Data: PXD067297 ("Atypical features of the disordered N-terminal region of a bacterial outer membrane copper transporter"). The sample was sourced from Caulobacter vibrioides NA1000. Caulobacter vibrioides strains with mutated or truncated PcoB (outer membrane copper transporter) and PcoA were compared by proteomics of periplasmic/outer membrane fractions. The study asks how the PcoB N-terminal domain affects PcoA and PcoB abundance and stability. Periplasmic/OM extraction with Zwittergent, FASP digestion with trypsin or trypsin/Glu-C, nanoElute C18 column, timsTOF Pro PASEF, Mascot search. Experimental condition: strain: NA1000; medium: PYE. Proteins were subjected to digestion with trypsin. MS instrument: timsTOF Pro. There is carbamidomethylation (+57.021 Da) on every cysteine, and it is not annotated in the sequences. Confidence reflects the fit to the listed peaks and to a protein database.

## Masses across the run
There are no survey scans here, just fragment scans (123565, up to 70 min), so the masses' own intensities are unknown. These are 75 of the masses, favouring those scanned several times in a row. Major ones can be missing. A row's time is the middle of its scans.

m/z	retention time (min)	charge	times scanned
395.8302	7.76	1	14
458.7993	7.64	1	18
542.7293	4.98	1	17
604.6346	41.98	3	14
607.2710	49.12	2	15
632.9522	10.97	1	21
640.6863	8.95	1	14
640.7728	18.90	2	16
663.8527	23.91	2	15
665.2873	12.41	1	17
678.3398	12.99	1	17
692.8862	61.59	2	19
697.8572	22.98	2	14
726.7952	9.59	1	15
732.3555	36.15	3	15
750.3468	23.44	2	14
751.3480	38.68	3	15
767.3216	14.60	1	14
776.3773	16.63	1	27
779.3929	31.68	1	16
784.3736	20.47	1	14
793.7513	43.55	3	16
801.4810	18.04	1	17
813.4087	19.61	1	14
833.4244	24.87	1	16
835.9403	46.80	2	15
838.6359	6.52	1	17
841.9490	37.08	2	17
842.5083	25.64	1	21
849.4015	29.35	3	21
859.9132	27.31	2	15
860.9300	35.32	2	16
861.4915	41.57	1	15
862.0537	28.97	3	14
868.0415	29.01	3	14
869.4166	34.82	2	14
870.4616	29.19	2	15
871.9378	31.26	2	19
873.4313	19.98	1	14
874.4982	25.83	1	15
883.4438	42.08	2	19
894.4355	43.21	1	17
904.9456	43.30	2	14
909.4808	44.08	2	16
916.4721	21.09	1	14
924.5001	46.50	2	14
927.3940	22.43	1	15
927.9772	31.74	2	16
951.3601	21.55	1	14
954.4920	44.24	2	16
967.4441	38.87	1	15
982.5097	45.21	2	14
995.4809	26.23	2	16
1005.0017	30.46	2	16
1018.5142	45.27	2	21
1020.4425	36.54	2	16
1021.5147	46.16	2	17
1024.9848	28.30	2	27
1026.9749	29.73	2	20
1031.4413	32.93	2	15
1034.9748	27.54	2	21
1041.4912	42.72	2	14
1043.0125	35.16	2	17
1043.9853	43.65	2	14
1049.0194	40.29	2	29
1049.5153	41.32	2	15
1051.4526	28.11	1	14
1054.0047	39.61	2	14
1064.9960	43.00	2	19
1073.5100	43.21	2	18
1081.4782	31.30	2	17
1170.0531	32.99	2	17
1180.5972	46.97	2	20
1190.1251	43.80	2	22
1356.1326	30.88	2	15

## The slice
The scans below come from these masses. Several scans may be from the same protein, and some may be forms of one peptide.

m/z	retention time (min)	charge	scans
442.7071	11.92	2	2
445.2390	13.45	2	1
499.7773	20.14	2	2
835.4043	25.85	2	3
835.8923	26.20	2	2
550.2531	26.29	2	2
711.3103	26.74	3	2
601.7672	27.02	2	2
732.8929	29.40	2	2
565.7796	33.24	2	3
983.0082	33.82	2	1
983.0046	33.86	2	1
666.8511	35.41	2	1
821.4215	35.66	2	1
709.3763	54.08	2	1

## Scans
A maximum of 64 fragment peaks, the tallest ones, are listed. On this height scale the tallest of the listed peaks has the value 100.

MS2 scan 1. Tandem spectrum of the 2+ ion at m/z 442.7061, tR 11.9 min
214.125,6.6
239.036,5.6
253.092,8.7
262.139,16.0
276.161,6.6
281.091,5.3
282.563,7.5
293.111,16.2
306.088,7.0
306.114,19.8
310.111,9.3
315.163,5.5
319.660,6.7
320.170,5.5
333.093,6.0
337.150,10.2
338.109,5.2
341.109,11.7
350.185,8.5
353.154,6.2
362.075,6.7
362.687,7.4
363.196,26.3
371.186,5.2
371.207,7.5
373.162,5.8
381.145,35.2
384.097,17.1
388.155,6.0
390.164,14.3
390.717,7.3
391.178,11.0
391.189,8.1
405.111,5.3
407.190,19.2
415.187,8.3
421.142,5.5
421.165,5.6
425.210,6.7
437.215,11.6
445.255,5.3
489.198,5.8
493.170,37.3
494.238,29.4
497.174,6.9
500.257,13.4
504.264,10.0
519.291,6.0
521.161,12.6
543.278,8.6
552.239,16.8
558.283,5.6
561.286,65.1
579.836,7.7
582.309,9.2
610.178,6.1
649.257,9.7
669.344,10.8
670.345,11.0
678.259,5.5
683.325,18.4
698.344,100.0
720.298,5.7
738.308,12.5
Peptide candidates: {"ADHGLEDK": "99%"}
From: Histidinol-phosphatase (CCNA_02335, A0A0H3CA67)
What each peak is:
* 253.092 = internal DH
* 262.139 = y2
* 306.114 = b3-H2O
* 310.111 = internal DHG
* 353.154 = a4
* 381.145 = b4
* 391.178 = y3
* 407.190 = y7++
* 437.215 = internal HGLE
* 494.238 = b5
* 504.264 = y4
* 543.278 = y5-H2O
* 561.286 = y5
* 698.344 = y6
* 720.298 = b7-H2O
* 738.308 = b7

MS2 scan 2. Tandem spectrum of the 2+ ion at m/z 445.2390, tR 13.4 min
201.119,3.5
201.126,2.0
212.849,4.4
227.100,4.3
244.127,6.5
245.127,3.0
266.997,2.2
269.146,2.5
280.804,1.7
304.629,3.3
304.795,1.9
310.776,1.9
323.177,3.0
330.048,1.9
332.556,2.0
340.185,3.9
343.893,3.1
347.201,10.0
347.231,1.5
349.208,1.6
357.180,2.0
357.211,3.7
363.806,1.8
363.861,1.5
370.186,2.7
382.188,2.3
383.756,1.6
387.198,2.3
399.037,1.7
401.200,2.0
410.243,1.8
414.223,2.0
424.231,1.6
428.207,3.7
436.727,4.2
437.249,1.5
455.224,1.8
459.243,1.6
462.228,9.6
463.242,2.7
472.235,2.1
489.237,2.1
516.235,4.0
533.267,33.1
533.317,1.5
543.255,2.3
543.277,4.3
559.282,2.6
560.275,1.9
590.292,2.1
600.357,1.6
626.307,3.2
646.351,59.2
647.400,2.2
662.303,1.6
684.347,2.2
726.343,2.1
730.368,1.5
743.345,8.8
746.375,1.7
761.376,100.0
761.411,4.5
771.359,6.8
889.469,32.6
Peptide candidates: {"KDLADTAR": "99%"}
From: Phosphoglycerate kinase (pgk, B8H4J9)
What each peak is:
* 227.100 = b2-NH3
* 244.127 = b2
* 340.185 = b3-NH3
* 347.201 = y3
* 357.211 = b3
* 401.200 = internal LADT
* 410.243 = b4-H2O
* 436.727 = precursor-NH3++
* 462.228 = y4
* 516.235 = y5-NH3
* 533.267 = y5
* 543.277 = b5
* 626.307 = b6-H2O
* 646.351 = y6
* 761.376 = y7
* 889.469 = precursor

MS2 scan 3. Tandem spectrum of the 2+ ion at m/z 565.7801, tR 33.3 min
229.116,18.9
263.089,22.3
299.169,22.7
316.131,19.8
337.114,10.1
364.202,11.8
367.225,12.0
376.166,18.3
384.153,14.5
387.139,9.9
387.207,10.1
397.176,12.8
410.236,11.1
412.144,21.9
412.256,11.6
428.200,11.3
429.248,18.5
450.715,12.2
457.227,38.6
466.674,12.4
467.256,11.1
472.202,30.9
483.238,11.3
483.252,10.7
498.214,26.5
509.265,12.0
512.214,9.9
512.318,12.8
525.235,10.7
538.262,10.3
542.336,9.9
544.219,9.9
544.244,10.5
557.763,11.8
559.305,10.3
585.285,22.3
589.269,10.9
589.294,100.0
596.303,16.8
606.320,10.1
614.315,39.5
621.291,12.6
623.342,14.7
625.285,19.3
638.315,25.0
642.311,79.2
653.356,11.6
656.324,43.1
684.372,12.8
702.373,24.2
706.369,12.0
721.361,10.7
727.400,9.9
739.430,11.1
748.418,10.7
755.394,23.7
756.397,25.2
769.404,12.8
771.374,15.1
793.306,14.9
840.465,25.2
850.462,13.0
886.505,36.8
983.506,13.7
Peptide candidates: {"VDADLGAILDE": "75%"}
From: Nucleoside 2-deoxyribosyltransferase (CCNA_02201, A0A0H3CBF8), if the peptide is right
What each peak is:
* 263.089 = y2
* 614.315 = a7
* 642.311 = b7
* 727.400 = a8
* 755.394 = b8
* 850.462 = b9-H2O
* 983.506 = b10

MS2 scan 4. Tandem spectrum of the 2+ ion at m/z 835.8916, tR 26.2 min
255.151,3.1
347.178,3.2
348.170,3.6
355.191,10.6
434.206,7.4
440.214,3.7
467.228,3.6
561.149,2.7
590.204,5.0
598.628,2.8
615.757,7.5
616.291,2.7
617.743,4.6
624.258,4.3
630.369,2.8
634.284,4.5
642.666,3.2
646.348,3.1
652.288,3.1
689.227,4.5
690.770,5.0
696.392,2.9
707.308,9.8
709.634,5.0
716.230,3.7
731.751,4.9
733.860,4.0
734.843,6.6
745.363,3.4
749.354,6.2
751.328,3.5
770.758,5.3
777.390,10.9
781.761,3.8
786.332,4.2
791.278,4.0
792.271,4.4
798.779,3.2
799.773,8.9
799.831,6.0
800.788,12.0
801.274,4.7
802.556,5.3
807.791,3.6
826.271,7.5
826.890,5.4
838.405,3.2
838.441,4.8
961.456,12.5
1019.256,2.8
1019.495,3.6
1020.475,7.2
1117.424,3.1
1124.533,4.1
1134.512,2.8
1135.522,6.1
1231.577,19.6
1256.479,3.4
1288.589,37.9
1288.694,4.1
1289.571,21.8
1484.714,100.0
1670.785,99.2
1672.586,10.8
Peptide candidates: {"GEPVGPN[Deamidated]GGQMVISGDR": "85%", "GEPVGPNGGQ[Deamidated]MVISGDR": "10%"}
The site of the modification is ambiguous.
From: Histidinol-phosphatase (CCNA_02335, A0A0H3CA67)
What each peak is, taking the likeliest candidate:
* 434.206 = y4
* 440.214 = b5
* 616.291 = y12++
* 634.284 = b7-H2O
* 646.348 = y6
* 652.288 = b7
* 733.860 = y15-H2O++
* 777.390 = y7
* 826.890 = precursor-H2O++
* 1019.495 = y10
* 1134.512 = y11
* 1231.577 = y12
* 1288.589 = y13
* 1484.714 = y15
* 1670.785 = precursor

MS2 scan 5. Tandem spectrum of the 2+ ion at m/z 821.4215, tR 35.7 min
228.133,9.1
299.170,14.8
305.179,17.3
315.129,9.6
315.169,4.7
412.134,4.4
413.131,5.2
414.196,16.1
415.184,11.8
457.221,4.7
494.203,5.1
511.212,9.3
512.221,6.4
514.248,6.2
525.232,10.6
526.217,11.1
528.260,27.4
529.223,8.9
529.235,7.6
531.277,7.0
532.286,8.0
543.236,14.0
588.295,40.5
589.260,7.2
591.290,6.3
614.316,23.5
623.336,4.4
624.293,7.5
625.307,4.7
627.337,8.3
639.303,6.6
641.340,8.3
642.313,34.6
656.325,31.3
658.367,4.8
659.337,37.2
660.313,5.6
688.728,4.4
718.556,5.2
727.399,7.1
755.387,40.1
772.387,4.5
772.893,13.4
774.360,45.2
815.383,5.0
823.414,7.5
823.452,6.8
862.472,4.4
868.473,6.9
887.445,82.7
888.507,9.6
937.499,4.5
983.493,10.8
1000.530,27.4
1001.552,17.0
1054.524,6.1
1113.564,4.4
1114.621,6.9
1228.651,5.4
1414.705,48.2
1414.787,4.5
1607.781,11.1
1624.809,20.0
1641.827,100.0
Peptide candidates: {"VQADDLILDAGPESAK": "99%"}
From: Phosphoglycerate kinase (pgk, B8H4J9)
What each peak is:
* 228.133 = b2
* 299.170 = b3
* 305.179 = y3
* 315.129 = internal QAD
* 414.196 = b4
* 511.212 = b5-H2O
* 514.248 = y5-NH3
* 529.223 = b5
* 531.277 = y5
* 588.295 = y6
* 614.316 = a6
* 624.293 = b6-H2O
* 642.313 = b6
* 659.337 = y7
* 727.399 = a7
* 755.387 = b7
* 774.360 = y8
* 868.473 = b8
* 887.445 = y9
* 983.493 = b9
* 1000.530 = y10
* 1054.524 = b10
* 1228.651 = y12
* 1414.705 = y14
* 1641.827 = precursor

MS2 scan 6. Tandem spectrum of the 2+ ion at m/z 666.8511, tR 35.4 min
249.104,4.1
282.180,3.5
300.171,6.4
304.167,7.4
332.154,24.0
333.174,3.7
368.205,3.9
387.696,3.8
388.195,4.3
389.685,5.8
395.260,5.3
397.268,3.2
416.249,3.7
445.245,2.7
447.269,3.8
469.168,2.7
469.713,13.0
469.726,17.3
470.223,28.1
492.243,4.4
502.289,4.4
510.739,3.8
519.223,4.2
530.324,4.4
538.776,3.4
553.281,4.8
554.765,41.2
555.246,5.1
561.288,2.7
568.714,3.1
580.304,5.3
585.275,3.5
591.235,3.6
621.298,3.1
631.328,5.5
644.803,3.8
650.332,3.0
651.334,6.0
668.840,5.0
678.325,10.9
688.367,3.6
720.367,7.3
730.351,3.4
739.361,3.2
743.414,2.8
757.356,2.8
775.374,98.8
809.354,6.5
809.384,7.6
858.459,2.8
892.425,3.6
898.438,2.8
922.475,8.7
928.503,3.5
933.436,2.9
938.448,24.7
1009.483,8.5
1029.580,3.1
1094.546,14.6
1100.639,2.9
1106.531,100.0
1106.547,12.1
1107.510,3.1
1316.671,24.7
Peptide candidates: {"LLPAYPGVSMQ[Deamidated]R": "98%"}
From: Phosphoglycerate kinase (pgk, B8H4J9)
What each peak is:
* 282.180 = internal LPA
* 304.167 = y2
* 388.195 = y7++
* 395.260 = b4
* 445.245 = internal LPAY
* 469.726 = y8++
* 621.298 = y5
* 678.325 = y6
* 757.356 = y7-H2O
* 775.374 = y7
* 938.448 = y8
* 1009.483 = y9
* 1106.531 = y10

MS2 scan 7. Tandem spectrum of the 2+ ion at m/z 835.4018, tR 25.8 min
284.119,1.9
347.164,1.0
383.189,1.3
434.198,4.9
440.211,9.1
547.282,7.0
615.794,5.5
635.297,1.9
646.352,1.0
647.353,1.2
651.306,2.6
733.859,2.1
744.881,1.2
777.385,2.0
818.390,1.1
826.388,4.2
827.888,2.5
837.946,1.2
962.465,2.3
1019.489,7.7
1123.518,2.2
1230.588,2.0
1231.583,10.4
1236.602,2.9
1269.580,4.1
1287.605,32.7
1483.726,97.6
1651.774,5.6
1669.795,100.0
Against scan 4, this peptide measures about 0.98 Da lighter. The peaks in common include that scan's b5, y4, y6, y7 and y10. Shifted by that mass, divided by the ion's charge: scan 4's b7 to 651.306, y12 to 1230.588, y12++ to 615.794, y13 to 1287.605, y15 to 1483.726.
Peptide candidates: {"GEPVGPNGGQMVISGDR": "99%"}
From: Histidinol-phosphatase (CCNA_02335, A0A0H3CA67)
What each peak is:
* 284.119 = b3
* 347.164 = y3
* 383.189 = b4
* 434.198 = y4
* 440.211 = b5
* 547.282 = y5
* 615.794 = y12++
* 635.297 = y13-H2O++
* 646.352 = y6
* 651.306 = b7
* 733.859 = y15-NH3++
* 777.385 = y7
* 826.388 = precursor-H2O++
* 962.465 = y9
* 1019.489 = y10
* 1123.518 = b12
* 1230.588 = y12
* 1236.602 = b13
* 1269.580 = y13-H2O
* 1287.605 = y13
* 1483.726 = y15
* 1669.795 = precursor

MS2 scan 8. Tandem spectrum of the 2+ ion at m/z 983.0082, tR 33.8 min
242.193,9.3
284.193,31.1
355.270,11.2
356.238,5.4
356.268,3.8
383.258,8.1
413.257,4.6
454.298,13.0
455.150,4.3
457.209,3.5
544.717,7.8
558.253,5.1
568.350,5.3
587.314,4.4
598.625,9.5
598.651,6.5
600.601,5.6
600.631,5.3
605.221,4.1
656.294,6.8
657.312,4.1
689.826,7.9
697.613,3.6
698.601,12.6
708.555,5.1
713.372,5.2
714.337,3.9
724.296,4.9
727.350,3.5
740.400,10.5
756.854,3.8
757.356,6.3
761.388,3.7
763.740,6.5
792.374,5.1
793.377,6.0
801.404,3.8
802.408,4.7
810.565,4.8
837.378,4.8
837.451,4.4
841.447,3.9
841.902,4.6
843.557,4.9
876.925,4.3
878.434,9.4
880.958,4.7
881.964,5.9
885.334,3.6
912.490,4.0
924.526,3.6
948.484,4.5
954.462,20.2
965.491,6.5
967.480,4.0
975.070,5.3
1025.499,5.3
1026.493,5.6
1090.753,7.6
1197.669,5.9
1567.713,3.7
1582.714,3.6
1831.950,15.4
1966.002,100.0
Peptide candidates: {"IVAVAGGGDTVAALNHAGVSAD": "99%"}
From: Phosphoglycerate kinase (pgk, B8H4J9)
What each peak is:
* 284.193 = b3
* 355.270 = a4
* 383.258 = b4
* 454.298 = b5
* 568.350 = b7
* 656.294 = y7
* 740.400 = b9
* 837.451 = b19++
* 841.447 = b10
* 876.925 = y20++
* 880.958 = b20++
* 954.462 = y10
* 1025.499 = y11
* 1582.714 = y18
* 1831.950 = b21

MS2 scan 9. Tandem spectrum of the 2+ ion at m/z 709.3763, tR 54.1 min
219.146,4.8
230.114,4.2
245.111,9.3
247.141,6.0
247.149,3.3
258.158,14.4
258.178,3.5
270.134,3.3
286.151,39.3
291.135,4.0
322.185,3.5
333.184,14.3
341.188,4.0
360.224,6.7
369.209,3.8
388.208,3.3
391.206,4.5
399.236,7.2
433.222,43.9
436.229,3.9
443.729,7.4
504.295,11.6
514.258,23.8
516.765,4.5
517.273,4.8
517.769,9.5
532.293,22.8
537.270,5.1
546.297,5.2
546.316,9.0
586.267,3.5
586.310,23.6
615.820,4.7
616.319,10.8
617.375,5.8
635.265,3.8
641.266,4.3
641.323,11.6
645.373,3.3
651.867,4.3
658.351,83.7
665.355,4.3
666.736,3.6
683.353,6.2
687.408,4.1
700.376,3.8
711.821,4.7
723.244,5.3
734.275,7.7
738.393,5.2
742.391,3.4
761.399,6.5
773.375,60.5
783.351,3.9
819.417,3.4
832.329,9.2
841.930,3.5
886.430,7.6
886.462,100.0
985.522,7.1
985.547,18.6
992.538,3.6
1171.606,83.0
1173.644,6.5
Peptide candidates: {"FVWVLDPIDGTR": "99%"}
From: Histidinol-phosphatase (CCNA_02335, A0A0H3CA67)
What each peak is:
* 219.146 = a2
* 247.141 = b2
* 258.158 = y2-H2O
* 333.184 = y3
* 399.236 = internal WVL
* 433.222 = b3
* 443.729 = y8++
* 504.295 = a4
* 532.293 = b4
* 586.310 = y10++
* 617.375 = a5
* 641.323 = y6-NH3
* 645.373 = b5
* 658.351 = y6
* 700.376 = precursor-H2O++
* 742.391 = b6-H2O
* 773.375 = y7
* 886.462 = y8
* 985.522 = y9
* 1171.606 = y10

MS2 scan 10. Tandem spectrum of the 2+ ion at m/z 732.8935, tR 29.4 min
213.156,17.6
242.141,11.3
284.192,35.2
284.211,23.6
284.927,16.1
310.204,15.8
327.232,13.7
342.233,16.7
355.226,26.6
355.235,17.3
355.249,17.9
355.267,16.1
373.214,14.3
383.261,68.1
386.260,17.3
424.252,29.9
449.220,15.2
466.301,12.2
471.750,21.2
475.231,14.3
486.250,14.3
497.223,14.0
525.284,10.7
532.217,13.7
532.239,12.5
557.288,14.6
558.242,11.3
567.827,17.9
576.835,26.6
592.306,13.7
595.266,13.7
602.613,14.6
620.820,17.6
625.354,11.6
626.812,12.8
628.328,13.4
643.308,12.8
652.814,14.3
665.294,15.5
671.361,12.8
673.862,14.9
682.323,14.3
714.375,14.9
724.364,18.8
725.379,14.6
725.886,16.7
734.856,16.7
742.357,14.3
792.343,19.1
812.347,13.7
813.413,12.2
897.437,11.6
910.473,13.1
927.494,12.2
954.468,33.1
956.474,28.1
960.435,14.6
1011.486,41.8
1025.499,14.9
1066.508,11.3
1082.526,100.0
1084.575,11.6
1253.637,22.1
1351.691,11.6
Compared with scan 8, this peptide measures about 500.23 Da lighter. The peaks in common include scan 8's b3 and b4. Shifted by that mass, divided by the ion's charge: scan 8's y20++ to 626.812 (y14++ here).
Peptide candidates: {"IVAVAGGGDTVAALNH": "99%"}
From: Phosphoglycerate kinase (pgk, B8H4J9)
What each peak is:
* 213.156 = b2
* 284.192 = b3
* 355.235 = internal VAAL
* 355.267 = a4
* 383.261 = b4
* 449.220 = y9++
* 525.284 = y5
* 625.354 = b8
* 626.812 = y14++
* 724.364 = precursor-NH3++
* 725.379 = y7
* 897.437 = y9
* 954.468 = y10
* 1011.486 = y11
* 1082.526 = y12
* 1351.691 = y15

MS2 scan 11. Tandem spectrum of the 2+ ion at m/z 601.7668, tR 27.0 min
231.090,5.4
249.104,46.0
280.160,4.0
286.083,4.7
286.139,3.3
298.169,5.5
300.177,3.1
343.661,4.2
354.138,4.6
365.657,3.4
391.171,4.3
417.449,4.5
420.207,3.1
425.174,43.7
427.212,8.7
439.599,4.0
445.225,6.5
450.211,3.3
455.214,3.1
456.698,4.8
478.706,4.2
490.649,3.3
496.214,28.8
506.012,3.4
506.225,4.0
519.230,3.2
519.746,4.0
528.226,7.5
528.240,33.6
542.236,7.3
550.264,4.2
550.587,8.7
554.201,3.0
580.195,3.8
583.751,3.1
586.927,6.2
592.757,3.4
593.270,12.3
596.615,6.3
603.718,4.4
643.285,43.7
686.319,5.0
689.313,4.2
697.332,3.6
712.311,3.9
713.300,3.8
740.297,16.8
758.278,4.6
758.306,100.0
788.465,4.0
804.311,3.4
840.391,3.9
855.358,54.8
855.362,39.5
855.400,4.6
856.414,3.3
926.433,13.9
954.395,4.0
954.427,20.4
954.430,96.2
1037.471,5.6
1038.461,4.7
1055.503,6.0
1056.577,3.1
Peptide candidates: {"DTHAAFDPVTE": "99%"}
From: Histidinol-phosphatase (CCNA_02335, A0A0H3CA67)
What each peak is:
* 249.104 = y2
* 354.138 = b3
* 425.174 = b4
* 427.212 = y4-H2O
* 445.225 = y4
* 496.214 = b5
* 519.230 = b10-H2O++
* 528.240 = b10++
* 542.236 = y5-H2O
* 592.757 = precursor-H2O++
* 643.285 = b6
* 689.313 = y6-H2O
* 740.297 = b7-H2O
* 758.306 = b7
* 855.362 = b8
* 926.433 = a9
* 954.430 = b9
* 1037.471 = b10-H2O

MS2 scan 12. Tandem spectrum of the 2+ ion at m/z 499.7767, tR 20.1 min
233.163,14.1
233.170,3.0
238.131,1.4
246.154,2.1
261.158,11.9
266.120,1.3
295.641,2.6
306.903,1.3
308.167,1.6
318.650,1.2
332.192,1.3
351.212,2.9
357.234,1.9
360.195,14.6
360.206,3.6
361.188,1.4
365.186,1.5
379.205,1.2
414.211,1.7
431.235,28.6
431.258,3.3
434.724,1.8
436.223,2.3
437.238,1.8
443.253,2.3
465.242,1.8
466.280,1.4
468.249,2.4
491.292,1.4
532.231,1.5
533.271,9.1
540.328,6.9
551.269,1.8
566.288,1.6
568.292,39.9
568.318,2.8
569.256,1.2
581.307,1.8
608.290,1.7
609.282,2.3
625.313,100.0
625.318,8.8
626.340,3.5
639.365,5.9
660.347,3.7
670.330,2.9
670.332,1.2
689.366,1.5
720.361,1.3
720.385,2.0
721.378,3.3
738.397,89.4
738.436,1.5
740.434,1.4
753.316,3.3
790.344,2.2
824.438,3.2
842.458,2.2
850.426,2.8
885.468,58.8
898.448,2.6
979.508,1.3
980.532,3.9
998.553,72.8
Peptide candidates: {"IFIGHAGGAR": "99%"}
From: Histidinol-phosphatase (CCNA_02335, A0A0H3CA67)
What each peak is:
* 233.163 = a2
* 246.154 = y2
* 261.158 = b2
* 360.195 = y4
* 361.188 = y8-NH3++
* 379.205 = internal IGHA
* 414.211 = y5-NH3
* 431.235 = y5
* 431.258 = b4
* 434.724 = y9-NH3++
* 540.328 = a5
* 551.269 = y6-NH3
* 568.292 = y6
* 568.318 = b5
* 608.290 = y7-NH3
* 625.318 = y7
* 639.365 = b6
* 721.378 = y8-NH3
* 738.397 = y8
* 824.438 = b9
* 885.468 = y9
* 998.553 = precursor

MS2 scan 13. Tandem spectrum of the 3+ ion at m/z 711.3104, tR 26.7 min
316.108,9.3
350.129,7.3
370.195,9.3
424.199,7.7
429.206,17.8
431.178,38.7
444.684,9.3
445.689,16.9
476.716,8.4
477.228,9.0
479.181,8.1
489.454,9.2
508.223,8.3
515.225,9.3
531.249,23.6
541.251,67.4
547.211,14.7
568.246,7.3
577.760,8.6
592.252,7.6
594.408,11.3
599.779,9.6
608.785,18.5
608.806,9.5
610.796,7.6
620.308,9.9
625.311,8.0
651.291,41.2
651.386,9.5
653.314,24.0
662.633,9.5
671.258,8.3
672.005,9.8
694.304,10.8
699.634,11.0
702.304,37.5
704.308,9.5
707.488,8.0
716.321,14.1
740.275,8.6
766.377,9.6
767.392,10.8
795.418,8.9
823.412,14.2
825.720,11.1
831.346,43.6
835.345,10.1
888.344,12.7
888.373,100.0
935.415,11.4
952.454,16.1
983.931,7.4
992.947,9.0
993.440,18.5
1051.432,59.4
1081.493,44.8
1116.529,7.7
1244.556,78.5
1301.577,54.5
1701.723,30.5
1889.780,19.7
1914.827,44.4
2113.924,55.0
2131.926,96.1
Peptide candidates: {"FPDHGVIGEEYGEDRPDAE": "99%"}
From: Histidinol-phosphatase (CCNA_02335, A0A0H3CA67)
What each peak is:
* 316.108 = y3-H2O
* 431.178 = y4
* 444.684 = y8++
* 541.251 = b10++
* 625.311 = a6
* 651.291 = b12++
* 653.314 = b6
* 702.304 = y6
* 766.377 = b7
* 795.418 = a8
* 823.412 = b8
* 831.346 = y7
* 888.373 = y8
* 952.454 = b9
* 983.931 = b18-H2O++
* 992.947 = b18++
* 993.440 = b18++ iso1
* 1051.432 = y9
* 1081.493 = b10
* 1244.556 = b11
* 1301.577 = b12
* 1701.723 = b15
* 2131.926 = precursor

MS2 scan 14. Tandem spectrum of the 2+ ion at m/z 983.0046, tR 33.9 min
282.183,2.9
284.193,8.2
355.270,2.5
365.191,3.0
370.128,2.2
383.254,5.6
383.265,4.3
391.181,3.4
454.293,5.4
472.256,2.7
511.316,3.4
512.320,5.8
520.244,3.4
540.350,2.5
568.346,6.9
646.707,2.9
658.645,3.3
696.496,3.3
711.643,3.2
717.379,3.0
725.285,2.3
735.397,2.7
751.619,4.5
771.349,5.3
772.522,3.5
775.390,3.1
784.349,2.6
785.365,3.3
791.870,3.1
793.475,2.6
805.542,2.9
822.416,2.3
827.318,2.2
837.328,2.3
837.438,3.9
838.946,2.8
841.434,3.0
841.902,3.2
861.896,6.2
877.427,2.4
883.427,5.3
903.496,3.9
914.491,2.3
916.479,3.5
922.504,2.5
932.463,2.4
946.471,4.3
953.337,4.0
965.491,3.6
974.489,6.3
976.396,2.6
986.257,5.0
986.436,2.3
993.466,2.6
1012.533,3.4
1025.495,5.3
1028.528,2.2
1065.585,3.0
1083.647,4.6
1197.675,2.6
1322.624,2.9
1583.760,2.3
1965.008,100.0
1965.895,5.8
Same precursor as scan 8 and at about the same time. The peaks in common include that scan's b3, b4, b5, b7, b10, b19++ and y11.
Peptide candidates: {"IVAVAGGGDTVAALNHAGVSAD": "90%"}
From: Phosphoglycerate kinase (pgk, B8H4J9)
What each peak is:
* 284.193 = b3
* 355.270 = a4
* 383.265 = b4
* 391.181 = y4
* 454.293 = b5
* 511.316 = b6
* 540.350 = a7
* 568.346 = b7
* 791.870 = y18++
* 837.438 = b19++
* 841.434 = b10
* 883.427 = y9
* 916.479 = b21++
* 922.504 = b11-H2O
* 974.489 = precursor-NH3++
* 1025.495 = y11
* 1322.624 = y14-H2O

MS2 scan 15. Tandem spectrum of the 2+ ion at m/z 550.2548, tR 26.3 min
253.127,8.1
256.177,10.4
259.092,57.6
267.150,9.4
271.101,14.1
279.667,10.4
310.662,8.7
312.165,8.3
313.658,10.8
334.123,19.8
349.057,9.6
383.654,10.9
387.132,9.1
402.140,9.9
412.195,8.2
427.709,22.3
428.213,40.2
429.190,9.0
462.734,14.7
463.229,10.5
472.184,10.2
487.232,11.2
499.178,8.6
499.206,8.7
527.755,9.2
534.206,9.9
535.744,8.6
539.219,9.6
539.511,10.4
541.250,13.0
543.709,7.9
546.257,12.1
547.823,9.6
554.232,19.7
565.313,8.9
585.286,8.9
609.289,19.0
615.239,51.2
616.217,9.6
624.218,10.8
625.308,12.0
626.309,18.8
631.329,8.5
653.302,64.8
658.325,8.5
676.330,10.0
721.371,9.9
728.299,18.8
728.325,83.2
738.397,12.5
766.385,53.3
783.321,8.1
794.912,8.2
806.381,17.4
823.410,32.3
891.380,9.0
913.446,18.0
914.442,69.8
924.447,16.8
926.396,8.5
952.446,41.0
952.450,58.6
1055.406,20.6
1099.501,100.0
Compared with scan 13, this peptide measures about 1032.41 Da lighter. Shared peaks include scan 13's b6, b7, b8 and b9.
Peptide candidates: {"FPDHGVIGEE": "99%"}
From: Histidinol-phosphatase (CCNA_02335, A0A0H3CA67)
What each peak is:
* 259.092 = y2-H2O
* 334.123 = y3
* 541.250 = precursor-H2O++
* 554.232 = b5
* 585.286 = y6-H2O
* 625.308 = a6
* 653.302 = b6
* 766.385 = b7
* 823.410 = b8
* 952.450 = b9
* 1099.501 = precursor

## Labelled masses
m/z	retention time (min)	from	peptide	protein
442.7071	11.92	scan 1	ADHGLEDK	Histidinol-phosphatase (A0A0H3CA67)
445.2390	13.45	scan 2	KDLADTAR	pgk
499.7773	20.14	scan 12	IFIGHAGGAR	Histidinol-phosphatase (A0A0H3CA67)
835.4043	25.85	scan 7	GEPVGPNGGQMVISGDR	Histidinol-phosphatase (A0A0H3CA67)
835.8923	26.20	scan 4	GEPVGPN[Deamidated]GGQMVISGDR (site uncertain)	Histidinol-phosphatase (A0A0H3CA67)
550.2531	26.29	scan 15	FPDHGVIGEE	Histidinol-phosphatase (A0A0H3CA67)
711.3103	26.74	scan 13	FPDHGVIGEEYGEDRPDAE	Histidinol-phosphatase (A0A0H3CA67)
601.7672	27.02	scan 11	DTHAAFDPVTE	Histidinol-phosphatase (A0A0H3CA67)
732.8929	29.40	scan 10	IVAVAGGGDTVAALNH	pgk
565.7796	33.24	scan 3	VDADLGAILDE (uncertain)	Nucleoside 2-deoxyribosyltransferase (A0A0H3CBF8), if the peptide is right
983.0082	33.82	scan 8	IVAVAGGGDTVAALNHAGVSAD	pgk
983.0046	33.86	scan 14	IVAVAGGGDTVAALNHAGVSAD	pgk
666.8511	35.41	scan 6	LLPAYPGVSMQ[Deamidated]R	pgk
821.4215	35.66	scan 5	VQADDLILDAGPESAK	pgk
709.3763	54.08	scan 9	FVWVLDPIDGTR	Histidinol-phosphatase (A0A0H3CA67)

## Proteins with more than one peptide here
- Scans 1, 4, 7, 9, 11, 12, 13 and 15: 7 peptides of Histidinol-phosphatase (CCNA_02335, A0A0H3CA67). These scans cover residues 32-39, 48-58, 75-105, 139-148 and 247-263 of its 278 residues.
- Scans 2, 5, 6, 8, 10 and 14: 5 peptides of Phosphoglycerate kinase (pgk, B8H4J9). These scans cover residues 162-173, 240-247, 286-301 and 347-368 of its 396 residues.